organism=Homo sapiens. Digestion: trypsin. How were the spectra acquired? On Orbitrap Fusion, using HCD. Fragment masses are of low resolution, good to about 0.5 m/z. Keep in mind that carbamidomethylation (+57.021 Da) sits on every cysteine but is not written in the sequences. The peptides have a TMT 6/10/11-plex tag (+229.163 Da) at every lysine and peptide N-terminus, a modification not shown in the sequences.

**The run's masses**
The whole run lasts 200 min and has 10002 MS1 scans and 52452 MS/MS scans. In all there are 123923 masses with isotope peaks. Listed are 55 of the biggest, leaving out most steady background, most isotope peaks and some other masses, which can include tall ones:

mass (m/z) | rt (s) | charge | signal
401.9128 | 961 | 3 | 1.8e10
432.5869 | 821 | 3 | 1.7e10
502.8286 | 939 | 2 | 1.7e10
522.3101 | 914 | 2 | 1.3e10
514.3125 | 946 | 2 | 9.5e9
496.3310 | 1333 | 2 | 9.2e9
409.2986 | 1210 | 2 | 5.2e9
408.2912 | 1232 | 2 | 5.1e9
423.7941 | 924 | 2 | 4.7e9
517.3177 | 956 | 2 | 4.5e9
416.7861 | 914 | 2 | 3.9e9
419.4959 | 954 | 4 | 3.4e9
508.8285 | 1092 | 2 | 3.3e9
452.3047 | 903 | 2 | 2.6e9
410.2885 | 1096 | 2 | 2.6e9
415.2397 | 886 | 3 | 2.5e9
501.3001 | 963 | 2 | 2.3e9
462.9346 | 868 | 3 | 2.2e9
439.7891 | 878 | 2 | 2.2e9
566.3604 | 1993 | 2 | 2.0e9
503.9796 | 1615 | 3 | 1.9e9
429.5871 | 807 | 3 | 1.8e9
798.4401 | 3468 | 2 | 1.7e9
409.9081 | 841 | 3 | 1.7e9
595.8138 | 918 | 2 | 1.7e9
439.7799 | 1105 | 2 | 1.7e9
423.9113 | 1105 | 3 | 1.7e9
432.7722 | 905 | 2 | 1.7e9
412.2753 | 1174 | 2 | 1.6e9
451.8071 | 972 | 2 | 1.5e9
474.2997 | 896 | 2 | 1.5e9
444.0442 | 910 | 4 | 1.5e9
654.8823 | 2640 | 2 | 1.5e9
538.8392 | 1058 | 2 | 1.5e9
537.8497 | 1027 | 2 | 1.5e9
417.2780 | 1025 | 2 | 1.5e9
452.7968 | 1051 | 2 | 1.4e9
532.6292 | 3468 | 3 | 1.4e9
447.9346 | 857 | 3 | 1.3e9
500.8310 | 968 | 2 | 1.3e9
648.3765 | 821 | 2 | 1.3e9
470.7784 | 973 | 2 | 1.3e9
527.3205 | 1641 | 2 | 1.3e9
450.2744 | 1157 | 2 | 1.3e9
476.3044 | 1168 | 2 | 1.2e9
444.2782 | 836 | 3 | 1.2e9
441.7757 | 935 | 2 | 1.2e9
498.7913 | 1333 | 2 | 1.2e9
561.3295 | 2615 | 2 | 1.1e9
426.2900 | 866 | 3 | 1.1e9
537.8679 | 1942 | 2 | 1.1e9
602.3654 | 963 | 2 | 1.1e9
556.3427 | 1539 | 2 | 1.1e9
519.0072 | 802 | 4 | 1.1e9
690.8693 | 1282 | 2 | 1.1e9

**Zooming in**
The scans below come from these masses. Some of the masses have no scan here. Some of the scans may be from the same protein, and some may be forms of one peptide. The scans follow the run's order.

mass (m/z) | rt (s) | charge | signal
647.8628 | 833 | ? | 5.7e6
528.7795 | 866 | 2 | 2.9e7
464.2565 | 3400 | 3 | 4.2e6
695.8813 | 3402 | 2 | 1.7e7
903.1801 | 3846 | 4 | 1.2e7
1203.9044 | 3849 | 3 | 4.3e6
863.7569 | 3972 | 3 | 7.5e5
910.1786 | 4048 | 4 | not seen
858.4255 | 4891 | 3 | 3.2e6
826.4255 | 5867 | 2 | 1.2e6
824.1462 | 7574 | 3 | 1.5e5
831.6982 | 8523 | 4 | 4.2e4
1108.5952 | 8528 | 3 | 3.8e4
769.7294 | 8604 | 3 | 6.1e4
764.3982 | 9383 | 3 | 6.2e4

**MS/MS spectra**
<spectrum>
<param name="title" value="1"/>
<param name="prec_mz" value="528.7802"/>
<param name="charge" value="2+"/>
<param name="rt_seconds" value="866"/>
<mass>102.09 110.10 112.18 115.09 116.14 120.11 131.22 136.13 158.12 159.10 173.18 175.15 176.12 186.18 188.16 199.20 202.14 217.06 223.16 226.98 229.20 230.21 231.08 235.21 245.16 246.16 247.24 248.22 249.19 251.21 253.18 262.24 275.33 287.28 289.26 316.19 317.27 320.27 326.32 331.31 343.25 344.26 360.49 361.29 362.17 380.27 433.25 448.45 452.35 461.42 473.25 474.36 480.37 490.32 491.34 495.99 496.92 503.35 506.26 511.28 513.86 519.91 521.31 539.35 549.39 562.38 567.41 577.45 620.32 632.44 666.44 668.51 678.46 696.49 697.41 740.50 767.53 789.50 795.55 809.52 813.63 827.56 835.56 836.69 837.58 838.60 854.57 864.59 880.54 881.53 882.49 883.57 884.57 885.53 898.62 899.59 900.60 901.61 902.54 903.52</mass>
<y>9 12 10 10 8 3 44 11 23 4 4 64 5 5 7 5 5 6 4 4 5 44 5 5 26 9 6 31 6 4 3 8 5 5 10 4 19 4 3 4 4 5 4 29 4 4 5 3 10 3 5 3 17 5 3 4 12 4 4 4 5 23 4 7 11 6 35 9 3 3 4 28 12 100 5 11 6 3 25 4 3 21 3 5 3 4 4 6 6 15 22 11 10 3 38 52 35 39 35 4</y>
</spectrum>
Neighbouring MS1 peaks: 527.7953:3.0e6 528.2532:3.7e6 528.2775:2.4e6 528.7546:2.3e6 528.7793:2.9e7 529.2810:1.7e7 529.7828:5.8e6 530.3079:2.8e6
Peaks accounted for: y1 = 175.15 | y2 = 262.24 | y3 = 361.29 | y4 = 490.32 | y5 = 577.45 | y6 = 740.50 | b1 = 317.27 | b2 = 480.37 | b3 = 567.41 | b4 = 696.49 | b5 = 795.55 | b6 = 882.49 | y1-NH3 = 158.12 | y2-NH3 = 245.16 | y3-H2O = 343.25 | y3-NH3 = 344.26 | b3-H2O = 549.39 | b4-H2O = 678.46 | b6-H2O = 864.59 | a1 = 289.26 | a2 = 452.35 | a3 = 539.35 | a5 = 767.53 | prec-H2O^2+ = 519.91 | immonium Y = 136.13 | y3 isotope = 362.17 | b4 isotope = 697.41 | b6 isotope = 883.57
Top hit: SYSEVSR
Est. probability: 99%

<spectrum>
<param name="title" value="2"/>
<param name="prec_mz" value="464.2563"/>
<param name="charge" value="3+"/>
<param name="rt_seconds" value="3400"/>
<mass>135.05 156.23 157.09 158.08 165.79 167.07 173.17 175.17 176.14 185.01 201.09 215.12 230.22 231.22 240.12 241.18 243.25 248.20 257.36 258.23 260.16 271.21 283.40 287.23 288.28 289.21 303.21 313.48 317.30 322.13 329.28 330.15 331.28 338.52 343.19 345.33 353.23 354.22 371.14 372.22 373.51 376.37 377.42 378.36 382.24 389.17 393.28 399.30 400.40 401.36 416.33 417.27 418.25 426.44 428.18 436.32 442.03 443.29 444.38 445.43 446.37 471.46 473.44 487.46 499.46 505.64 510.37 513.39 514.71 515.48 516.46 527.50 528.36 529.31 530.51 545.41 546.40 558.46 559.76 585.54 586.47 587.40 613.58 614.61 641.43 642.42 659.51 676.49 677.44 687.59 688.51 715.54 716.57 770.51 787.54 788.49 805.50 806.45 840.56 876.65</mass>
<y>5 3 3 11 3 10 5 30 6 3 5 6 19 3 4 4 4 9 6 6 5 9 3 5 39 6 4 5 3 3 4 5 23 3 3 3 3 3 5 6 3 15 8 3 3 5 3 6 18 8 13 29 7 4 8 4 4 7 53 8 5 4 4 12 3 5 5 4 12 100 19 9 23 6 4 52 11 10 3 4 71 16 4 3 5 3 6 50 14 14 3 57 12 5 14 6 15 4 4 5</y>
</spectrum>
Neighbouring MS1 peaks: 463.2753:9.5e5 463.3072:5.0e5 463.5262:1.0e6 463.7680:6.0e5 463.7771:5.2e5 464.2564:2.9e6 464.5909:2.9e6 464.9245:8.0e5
Peaks accounted for: y1 = 175.17 | y2 = 288.28 | y3 = 417.27 | y4 = 545.41 | y5 = 676.49 | y6 = 805.50 | b1 = 331.28 | b2 = 444.38 | b3 = 515.48 | b4 = 586.47 | b5 = 715.54 | y2-NH3 = 271.21 | y3-H2O = 399.30 | y3-NH3 = 400.40 | y4-NH3 = 528.36 | a2 = 416.33 | a3 = 487.46 | a4 = 558.46 | y3 isotope = 418.25 | b2 isotope = 445.43 | b3 isotope = 516.46 | y4-NH3 isotope = 529.31 | y4 isotope = 546.40 | b4 isotope = 587.40 | y5 isotope = 677.44 | b5 isotope = 716.57 | y6 isotope = 806.45
Top hit: TLAAEMQELR
Est. probability: 99%

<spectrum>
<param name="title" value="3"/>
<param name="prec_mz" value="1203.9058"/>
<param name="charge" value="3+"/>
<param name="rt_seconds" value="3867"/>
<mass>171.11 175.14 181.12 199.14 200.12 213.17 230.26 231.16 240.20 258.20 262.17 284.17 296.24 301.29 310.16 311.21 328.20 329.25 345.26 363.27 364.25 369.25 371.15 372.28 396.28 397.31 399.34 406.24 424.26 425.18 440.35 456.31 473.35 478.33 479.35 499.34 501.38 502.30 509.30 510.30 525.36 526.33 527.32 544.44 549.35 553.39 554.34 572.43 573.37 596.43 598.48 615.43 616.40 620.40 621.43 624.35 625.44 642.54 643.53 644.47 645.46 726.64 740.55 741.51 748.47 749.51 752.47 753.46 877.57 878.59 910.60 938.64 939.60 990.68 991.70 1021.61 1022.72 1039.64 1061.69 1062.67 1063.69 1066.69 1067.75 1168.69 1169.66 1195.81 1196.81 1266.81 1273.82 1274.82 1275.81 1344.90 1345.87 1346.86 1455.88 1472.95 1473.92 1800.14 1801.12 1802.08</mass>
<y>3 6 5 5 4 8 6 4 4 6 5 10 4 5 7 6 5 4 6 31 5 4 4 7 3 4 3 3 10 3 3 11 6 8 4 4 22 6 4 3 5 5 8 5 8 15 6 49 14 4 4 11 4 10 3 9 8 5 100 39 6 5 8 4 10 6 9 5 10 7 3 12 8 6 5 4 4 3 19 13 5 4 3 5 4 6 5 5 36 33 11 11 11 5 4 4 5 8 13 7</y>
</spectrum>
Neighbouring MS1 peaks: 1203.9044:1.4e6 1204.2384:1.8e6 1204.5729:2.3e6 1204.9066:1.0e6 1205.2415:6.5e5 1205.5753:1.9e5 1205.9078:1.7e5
Peaks accounted for: y1 = 175.14 | y2 = 262.17 | y3 = 363.27 | y4 = 478.33 | y5 = 549.35 | y6 = 620.40 | y7 = 748.47 | y8 = 877.57 | y9 = 990.68 | y10 = 1061.69 | y12 = 1273.82 | y13 = 1344.90 | y14 = 1472.95 | b1 = 301.29 | b2 = 372.28 | b3 = 501.38 | b4 = 572.43 | b5 = 643.53 | b6 = 740.55 | b8 = 938.64 | b9 = 1066.69 | b10 = 1195.81 | b11 = 1266.81 | y3-H2O = 345.26 | y14-NH3 = 1455.88 | a3 = 473.35 | a4 = 544.44 | a5 = 615.43 | a8 = 910.60 | y3 isotope = 364.25 | b3 isotope = 502.30 | b4 isotope = 573.37 | y6 isotope = 621.43 | b5 isotope = 644.47 | b6 isotope = 741.51 | y7 isotope = 749.51 | y8 isotope = 878.59 | b8 isotope = 939.60 | y10 isotope = 1062.67 | b9 isotope = 1067.75 | b10 isotope = 1196.81 | y12 isotope = 1274.82 | y13 isotope = 1345.87
Top hit: AAEAAPPTQEAQGETEPTEQAPDALEQAADTSR
Est. probability: 99%

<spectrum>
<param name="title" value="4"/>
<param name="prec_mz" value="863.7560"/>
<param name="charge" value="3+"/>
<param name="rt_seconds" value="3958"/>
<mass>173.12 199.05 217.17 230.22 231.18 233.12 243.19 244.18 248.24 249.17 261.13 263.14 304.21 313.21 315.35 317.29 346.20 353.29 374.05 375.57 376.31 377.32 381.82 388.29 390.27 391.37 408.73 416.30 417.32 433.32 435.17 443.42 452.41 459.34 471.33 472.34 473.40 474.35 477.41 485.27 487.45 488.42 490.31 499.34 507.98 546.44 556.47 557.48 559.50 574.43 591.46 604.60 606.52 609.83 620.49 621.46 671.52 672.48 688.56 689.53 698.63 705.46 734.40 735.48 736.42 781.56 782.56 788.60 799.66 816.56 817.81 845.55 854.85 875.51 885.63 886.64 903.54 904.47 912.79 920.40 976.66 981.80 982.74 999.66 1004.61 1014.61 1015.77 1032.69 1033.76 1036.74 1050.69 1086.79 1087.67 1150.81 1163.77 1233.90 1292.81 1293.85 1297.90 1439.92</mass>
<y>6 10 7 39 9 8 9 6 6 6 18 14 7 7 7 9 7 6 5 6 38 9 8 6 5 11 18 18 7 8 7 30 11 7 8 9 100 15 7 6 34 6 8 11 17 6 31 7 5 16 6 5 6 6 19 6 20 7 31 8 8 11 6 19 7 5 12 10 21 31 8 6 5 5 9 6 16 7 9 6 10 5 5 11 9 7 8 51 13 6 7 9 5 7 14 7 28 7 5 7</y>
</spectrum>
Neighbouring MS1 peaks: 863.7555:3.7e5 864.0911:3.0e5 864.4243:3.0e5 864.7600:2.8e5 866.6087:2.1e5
Peaks accounted for: y1 = 376.31 | y2 = 473.40 | y3 = 620.49 | y4 = 735.48 | y6 = 976.66 | y8 = 1150.81 | y9 = 1297.90 | b1 = 317.29 | b2 = 416.30 | b3 = 487.45 | b4 = 574.43 | b5 = 688.56 | b6 = 816.56 | b7 = 903.54 | b7^2+ = 452.41 | b8 = 1032.69 | b9 = 1163.77 | b10 = 1292.81 | b11 = 1439.92 | y5-H2O = 845.55 | y15-H2O^2+ = 999.66 | b4-H2O = 556.47 | b5-NH3 = 671.52 | b7-H2O = 885.63 | b8-H2O = 1014.61 | a3 = 459.34 | a4 = 546.44 | a6 = 788.60 | a8 = 1004.61 | y1 isotope = 377.32 | b2 isotope = 417.32 | y2 isotope = 474.35 | b3 isotope = 488.42 | b4-H2O isotope = 557.48 | y3 isotope = 621.46 | b5-NH3 isotope = 672.48 | b5 isotope = 689.53 | y4 isotope = 736.42 | b7 isotope = 904.47 | b8 isotope = 1033.76 | b10 isotope = 1293.85
Top hit: SVASNQSEMEFSSLQDM[+15.9949]PK
Est. probability: 99%

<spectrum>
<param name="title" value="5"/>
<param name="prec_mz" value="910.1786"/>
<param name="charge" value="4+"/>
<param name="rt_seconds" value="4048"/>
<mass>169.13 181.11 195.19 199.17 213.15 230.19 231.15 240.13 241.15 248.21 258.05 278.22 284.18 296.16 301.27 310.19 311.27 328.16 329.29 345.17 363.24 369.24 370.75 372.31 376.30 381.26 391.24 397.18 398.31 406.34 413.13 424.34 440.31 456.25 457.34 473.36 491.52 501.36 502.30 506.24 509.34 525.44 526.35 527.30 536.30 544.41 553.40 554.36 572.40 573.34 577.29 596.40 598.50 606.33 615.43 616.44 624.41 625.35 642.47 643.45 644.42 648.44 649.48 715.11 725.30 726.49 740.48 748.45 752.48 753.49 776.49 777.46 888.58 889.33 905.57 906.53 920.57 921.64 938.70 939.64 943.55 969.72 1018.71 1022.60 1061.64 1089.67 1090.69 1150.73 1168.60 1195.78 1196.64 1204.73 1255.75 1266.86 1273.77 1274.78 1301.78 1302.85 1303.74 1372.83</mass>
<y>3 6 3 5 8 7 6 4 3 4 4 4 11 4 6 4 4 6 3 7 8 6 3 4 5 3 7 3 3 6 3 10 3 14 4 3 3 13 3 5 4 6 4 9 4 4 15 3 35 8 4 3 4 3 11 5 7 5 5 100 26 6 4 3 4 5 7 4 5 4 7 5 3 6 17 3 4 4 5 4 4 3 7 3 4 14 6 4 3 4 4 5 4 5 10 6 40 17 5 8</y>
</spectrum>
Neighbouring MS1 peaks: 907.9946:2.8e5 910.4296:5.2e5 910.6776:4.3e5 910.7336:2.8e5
Compared with scan 3, the neutral mass is about 27.99 Da heavier. Recurring here: that scan's b2, b3, b4, b5, b6, b8, b10 and b11. Moved by the same mass: that scan's y3 to 391.24, y4 to 506.24, y5 to 577.29, y6 to 648.44, y7 to 776.49.
Peaks accounted for: y3 = 391.24 | y4 = 506.24 | y5 = 577.29 | y6 = 648.44 | y7 = 776.49 | y8 = 905.57 | y9 = 1018.71 | y10 = 1089.67 | y11 = 1204.73 | y12 = 1301.78 | y13 = 1372.83 | b1 = 301.27 | b2 = 372.31 | b3 = 501.36 | b4 = 572.40 | b5 = 643.45 | b6 = 740.48 | b8 = 938.70 | b10 = 1195.78 | b11 = 1266.86 | a5 = 615.43 | b3 isotope = 502.30 | b4 isotope = 573.34 | b5 isotope = 644.42 | y8 isotope = 906.53 | b8 isotope = 939.64 | y10 isotope = 1090.69 | y12 isotope = 1302.85
Top hit: AAEAAPPTQEAQGETEPTEQAPDALEQAADTS[+27.9949]R
Est. probability: 65%
Alternatives: AAEAAPPTQEAQGETEPTEQAPDALEQAADT[+27.9949]SR, 25%
Positional isomers that this scan does not fully resolve.

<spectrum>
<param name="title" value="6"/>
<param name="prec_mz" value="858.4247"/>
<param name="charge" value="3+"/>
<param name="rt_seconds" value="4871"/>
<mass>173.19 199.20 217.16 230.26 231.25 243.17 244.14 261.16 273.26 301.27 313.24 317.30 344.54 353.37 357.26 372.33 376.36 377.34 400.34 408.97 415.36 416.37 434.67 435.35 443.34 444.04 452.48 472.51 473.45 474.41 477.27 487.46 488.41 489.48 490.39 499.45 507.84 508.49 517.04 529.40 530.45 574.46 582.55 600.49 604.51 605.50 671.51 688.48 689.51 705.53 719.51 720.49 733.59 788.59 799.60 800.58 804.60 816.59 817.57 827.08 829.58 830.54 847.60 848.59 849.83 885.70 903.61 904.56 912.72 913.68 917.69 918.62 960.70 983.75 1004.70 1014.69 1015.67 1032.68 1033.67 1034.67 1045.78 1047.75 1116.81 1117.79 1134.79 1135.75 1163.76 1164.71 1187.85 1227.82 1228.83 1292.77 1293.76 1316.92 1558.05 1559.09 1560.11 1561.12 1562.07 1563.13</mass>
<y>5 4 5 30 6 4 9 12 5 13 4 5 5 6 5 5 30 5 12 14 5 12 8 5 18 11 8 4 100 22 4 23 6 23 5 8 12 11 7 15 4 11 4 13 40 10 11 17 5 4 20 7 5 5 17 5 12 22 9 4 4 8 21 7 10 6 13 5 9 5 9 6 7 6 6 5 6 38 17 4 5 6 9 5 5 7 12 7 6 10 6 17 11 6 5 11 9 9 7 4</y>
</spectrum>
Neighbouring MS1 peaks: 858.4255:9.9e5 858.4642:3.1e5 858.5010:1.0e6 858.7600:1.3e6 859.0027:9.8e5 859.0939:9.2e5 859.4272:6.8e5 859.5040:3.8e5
Against scan 4, the neutral mass is about 15.99 Da lighter. The peaks in common include that scan's b6, b7, b7^2+, b8, b9, b10, y1 and y2. Moved by the same mass: that scan's y3 to 604.51, y4 to 719.51, y6 to 960.70, y8 to 1134.79.
Peaks accounted for: y1 = 376.36 | y2 = 473.45 | y3 = 604.51 | y4 = 719.51 | y5 = 847.60 | y6 = 960.70 | y7 = 1047.75 | y8 = 1134.79 | b1 = 317.30 | b2 = 416.37 | b3 = 487.46 | b4 = 574.46 | b5 = 688.48 | b6 = 816.59 | b6^2+ = 408.97 | b7 = 903.61 | b7^2+ = 452.48 | b8 = 1032.68 | b9 = 1163.76 | b9^2+ = 582.55 | b10 = 1292.77 | y5-H2O = 829.58 | y5-NH3 = 830.54 | y8-H2O = 1116.81 | b5-NH3 = 671.51 | b6-NH3 = 799.60 | b8-H2O = 1014.69 | b8-NH3 = 1015.67 | a6 = 788.59 | y1 isotope = 377.34 | y2 isotope = 474.41 | b3 isotope = 488.41 | y3 isotope = 605.50 | b5 isotope = 689.51 | b6-NH3 isotope = 800.58 | b6 isotope = 817.57 | y5 isotope = 848.59 | b7 isotope = 904.56 | b8 isotope = 1033.67 | b9 isotope = 1164.71 | b10 isotope = 1293.76
Top hit: SVASNQSEMEFSSLQDMPK
Est. probability: 99%

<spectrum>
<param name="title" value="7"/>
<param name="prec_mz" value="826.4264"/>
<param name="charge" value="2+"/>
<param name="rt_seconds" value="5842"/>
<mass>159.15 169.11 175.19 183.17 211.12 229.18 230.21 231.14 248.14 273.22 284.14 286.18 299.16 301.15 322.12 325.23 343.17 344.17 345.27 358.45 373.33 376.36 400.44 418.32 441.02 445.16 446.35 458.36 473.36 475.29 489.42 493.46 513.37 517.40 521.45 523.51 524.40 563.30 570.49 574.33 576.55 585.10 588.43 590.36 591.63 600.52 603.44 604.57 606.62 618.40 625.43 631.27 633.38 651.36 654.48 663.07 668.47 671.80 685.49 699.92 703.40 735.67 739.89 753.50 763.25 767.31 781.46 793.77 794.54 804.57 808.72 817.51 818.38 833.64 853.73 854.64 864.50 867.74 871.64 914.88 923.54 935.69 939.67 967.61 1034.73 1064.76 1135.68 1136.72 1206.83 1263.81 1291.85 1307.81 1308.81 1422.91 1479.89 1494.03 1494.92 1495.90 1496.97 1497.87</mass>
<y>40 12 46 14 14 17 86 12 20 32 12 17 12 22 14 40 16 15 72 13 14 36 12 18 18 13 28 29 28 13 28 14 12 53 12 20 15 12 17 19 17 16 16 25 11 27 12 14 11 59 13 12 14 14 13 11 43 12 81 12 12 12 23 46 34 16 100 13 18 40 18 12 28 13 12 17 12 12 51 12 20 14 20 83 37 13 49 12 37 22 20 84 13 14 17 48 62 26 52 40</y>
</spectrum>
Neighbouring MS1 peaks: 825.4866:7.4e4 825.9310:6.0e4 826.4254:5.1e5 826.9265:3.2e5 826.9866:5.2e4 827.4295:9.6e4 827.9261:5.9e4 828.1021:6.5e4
Peaks accounted for: y1 = 175.19 | y3 = 475.29 | y4 = 588.43 | y5 = 685.49 | y6 = 871.64 | y7 = 1034.73 | y8 = 1135.68 | y9 = 1206.83 | y10 = 1307.81 | y10^2+ = 654.48 | b1 = 345.27 | b2 = 446.35 | b3 = 517.40 | b4 = 618.40 | b5 = 781.46 | b6 = 967.61 | b7 = 1064.76 | b9 = 1291.85 | y3-NH3 = 458.36 | y4-H2O = 570.49 | b4-H2O = 600.52 | a2 = 418.32 | a3 = 489.42 | a4 = 590.36 | a9 = 1263.81 | prec-H2O^2+ = 817.51 | immonium W = 159.15 | y8 isotope = 1136.72 | y10 isotope = 1308.81
Top hit: DTATYWPLNWR
Est. probability: 99%

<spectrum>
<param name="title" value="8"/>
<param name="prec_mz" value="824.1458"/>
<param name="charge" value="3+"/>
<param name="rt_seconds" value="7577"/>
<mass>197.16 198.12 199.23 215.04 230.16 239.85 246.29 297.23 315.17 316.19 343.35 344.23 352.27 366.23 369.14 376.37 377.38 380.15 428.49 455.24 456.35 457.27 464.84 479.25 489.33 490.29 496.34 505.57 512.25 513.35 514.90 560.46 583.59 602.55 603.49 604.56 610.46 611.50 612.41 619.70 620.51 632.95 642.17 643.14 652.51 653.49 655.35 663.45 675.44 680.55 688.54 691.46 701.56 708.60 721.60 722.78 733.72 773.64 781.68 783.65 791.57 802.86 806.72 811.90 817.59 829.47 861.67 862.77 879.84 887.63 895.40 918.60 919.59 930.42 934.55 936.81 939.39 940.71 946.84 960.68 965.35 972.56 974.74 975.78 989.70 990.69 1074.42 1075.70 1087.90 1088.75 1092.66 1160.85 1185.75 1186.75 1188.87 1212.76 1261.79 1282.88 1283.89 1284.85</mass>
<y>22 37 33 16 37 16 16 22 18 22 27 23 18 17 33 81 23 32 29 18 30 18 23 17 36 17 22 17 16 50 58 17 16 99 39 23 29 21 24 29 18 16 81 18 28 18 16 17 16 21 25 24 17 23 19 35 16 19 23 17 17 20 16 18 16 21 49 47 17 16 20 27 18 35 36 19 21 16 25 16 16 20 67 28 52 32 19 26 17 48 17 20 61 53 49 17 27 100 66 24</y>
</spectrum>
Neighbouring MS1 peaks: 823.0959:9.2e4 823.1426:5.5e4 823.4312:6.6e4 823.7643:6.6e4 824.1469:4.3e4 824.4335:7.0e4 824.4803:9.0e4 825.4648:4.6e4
Peaks accounted for: y2 = 246.29 | y6 = 688.54 | y7 = 817.59 | y8 = 918.60 | y9 = 989.70 | y10 = 1088.75 | y11 = 1185.75 | y12 = 1282.88 | y12^2+ = 642.17 | b1 = 343.35 | b2 = 456.35 | b3 = 513.35 | b4 = 610.46 | b7 = 861.67 | b8 = 974.74 | b9 = 1087.90 | b10 = 1188.87 | y9-NH3 = 972.56 | a2 = 428.49 | a10 = 1160.85 | y8 isotope = 919.59 | b8 isotope = 975.78 | y9 isotope = 990.69 | y11 isotope = 1186.75 | y12 isotope = 1283.89
Top hit: LLGPPPGLLTPPVATELSQNAR
Est. probability: 99%

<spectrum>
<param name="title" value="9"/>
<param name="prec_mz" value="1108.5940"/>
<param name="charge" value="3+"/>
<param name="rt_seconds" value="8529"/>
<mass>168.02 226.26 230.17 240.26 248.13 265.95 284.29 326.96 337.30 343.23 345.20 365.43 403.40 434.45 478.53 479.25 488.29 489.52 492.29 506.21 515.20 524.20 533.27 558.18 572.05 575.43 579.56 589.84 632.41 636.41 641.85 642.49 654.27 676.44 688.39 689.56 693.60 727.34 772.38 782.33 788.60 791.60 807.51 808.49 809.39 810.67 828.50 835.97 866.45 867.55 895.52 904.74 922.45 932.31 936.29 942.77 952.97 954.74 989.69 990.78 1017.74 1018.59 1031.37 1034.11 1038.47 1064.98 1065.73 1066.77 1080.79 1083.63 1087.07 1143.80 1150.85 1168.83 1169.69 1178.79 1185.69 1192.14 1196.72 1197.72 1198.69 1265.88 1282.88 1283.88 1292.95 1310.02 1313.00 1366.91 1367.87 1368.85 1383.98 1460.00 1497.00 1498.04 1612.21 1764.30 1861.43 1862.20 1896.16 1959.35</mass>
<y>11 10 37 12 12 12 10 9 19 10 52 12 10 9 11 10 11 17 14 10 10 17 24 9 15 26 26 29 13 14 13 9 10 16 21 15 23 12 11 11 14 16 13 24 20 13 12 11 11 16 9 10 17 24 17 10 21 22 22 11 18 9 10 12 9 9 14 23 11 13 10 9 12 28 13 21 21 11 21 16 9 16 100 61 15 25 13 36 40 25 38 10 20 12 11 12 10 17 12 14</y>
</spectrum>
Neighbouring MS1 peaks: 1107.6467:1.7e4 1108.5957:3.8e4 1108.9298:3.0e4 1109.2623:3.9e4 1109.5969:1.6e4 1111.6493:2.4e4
Relative to scan 8, the neutral mass is about 853.34 Da heavier. Shared peaks include that scan's y6, y9, y11 and y12. Shifted by that mass: that scan's b1 to 1196.72 (b10 here), b3 to 1366.91 (b12 here).
Peaks accounted for: y4 = 488.29 | y5 = 575.43 | y6 = 688.39 | y9 = 989.69 | y11 = 1185.69 | y12 = 1282.88 | y13 = 1383.98 | y14 = 1497.00 | y17 = 1764.30 | y21^2+ = 1064.98 | b1 = 345.20 | b2 = 492.29 | b3 = 579.56 | b4 = 636.41 | b6 = 808.49 | b7 = 895.52 | b9 = 1083.63 | b10 = 1196.72 | b12 = 1366.91 | y3-NH3 = 343.23 | y12-NH3 = 1265.88 | b6-NH3 = 791.60 | b9-H2O = 1065.73 | b10-H2O = 1178.79 | b11 or b25-H2O^2+ = 1310.02 | y9 isotope = 990.78 | b10 isotope = 1197.72 | y12 isotope = 1283.88 | y14 isotope = 1498.04
Top hit: N[+0.9840]FSGTASTSLLGPPPGLLTPPVATELSQNAR
Est. probability: 99%

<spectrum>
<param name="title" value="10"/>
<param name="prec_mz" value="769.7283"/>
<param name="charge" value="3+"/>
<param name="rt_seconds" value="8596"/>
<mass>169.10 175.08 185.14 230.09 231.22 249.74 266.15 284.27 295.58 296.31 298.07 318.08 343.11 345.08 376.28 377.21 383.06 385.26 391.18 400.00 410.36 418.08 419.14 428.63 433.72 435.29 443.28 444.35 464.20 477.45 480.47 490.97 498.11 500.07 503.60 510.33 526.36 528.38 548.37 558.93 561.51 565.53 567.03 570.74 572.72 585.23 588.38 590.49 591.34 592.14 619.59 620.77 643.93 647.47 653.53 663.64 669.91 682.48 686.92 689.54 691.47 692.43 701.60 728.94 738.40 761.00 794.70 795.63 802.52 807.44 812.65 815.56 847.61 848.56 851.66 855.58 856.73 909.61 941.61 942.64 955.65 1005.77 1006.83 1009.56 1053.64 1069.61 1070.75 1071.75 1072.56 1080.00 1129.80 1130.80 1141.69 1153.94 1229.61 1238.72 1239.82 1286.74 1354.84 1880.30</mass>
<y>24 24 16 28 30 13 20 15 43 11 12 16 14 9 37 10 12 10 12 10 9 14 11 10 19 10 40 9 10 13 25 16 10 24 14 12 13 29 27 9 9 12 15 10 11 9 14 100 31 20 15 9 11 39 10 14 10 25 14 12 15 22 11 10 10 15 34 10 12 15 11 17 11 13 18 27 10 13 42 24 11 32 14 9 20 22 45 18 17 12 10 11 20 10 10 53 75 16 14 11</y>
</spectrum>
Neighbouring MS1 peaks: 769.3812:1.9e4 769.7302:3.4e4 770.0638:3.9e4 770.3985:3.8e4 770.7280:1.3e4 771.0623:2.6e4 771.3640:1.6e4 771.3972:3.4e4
Peaks accounted for: y1 = 175.08 | y3 = 435.29 | y4 = 548.37 | y5 = 647.47 | y6 = 794.70 | y7 = 941.61 | y8 = 1070.75 | y9 = 1141.69 | y10 = 1238.72 | b2 = 443.28 | b3 = 590.49 | b6 = 855.58 | b8 = 1069.61 | b10^2+ = 619.59 | y8-NH3 = 1053.64 | b2 isotope = 444.35 | b3 isotope = 591.34 | y6 isotope = 795.63 | b6 isotope = 856.73 | y7 isotope = 942.64 | y8 isotope = 1071.75
Top hit: VNM[+15.9949]PPAVDPAEFFVLMER
Est. probability: 99%

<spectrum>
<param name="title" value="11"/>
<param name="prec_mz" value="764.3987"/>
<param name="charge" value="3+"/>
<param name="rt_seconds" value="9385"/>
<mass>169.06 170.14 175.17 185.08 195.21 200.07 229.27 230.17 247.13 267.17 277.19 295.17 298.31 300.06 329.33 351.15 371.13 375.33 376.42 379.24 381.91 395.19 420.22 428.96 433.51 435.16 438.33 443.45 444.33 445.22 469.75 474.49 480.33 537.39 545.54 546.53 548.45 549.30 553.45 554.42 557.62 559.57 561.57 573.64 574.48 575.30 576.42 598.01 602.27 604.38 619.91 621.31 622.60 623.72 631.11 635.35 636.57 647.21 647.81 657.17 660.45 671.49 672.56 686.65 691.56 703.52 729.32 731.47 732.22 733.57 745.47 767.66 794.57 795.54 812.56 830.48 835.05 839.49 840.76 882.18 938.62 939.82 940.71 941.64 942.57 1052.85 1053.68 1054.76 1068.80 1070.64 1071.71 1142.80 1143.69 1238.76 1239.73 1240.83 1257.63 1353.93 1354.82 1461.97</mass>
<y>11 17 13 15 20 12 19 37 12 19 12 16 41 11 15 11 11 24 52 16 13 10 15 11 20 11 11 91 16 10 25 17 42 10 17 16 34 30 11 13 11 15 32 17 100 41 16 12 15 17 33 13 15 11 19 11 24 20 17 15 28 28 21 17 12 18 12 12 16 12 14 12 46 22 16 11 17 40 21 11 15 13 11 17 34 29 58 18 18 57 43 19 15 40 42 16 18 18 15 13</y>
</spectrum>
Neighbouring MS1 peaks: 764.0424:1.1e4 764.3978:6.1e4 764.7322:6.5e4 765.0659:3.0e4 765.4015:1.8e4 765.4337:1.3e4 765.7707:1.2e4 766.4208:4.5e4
Against scan 10, the neutral mass is about 15.99 Da lighter. Recurring here: that scan's b2, y1, y4, y6, y7, y8 and y10. Moved by the same mass: that scan's b3 to 574.48, b6 to 839.49, b8 to 1053.68.
Peaks accounted for: y1 = 175.17 | y4 = 548.45 | y6 = 794.57 | y7 = 941.64 | y8 = 1070.64 | y10 = 1238.76 | y10^2+ = 619.91 | b1 = 329.33 | b2 = 443.45 | b3 = 574.48 | b4 = 671.49 | b6 = 839.49 | b7 = 938.62 | b8 = 1053.68 | b2 isotope = 444.33 | b3 isotope = 575.30 | y6 isotope = 795.54 | b8 isotope = 1054.76 | y8 isotope = 1071.71
Top hit: VNMPPAVDPAEFFVLMER
Est. probability: 99%

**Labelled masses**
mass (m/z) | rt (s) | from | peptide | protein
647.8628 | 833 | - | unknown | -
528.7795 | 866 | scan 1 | SYSEVSR | STBD1
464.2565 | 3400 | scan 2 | TLAAEMQELR | CCAR2
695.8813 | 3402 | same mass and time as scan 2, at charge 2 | TLAAEMQELR | CCAR2
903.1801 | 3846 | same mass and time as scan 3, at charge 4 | AAEAAPPTQEAQGETEPTEQAPDALEQAADTSR | CCAR2
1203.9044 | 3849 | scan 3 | AAEAAPPTQEAQGETEPTEQAPDALEQAADTSR | CCAR2
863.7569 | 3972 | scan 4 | SVASNQSEMEFSSLQDM[+15.9949]PK | CCAR2
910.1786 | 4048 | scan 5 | AAEAAPPTQEAQGETEPTEQAPDALEQAADTS[+27.9949]R (site uncertain) | CCAR2
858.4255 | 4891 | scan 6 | SVASNQSEMEFSSLQDMPK | CCAR2
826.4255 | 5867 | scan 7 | DTATYWPLNWR | UBR7
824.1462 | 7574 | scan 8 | LLGPPPGLLTPPVATELSQNAR | CCAR2
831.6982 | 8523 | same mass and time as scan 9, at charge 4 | N[+0.9840]FSGTASTSLLGPPPGLLTPPVATELSQNAR | CCAR2
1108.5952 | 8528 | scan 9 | N[+0.9840]FSGTASTSLLGPPPGLLTPPVATELSQNAR | CCAR2
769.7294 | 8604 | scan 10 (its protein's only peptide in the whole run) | VNM[+15.9949]PPAVDPAEFFVLMER | MRPS26 (rests on one peptide)
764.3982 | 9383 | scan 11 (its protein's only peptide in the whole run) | VNMPPAVDPAEFFVLMER | MRPS26 (rests on one peptide)

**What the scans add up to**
- Scans 2, 3, 4, 5, 6, 8 and 9: 5 peptides of Cell cycle and apoptosis regulator protein 2 (CCAR2, Q8N163). These scans cover residues 17-47, 447-479, 675-693 and 856-865 of its 923 residues.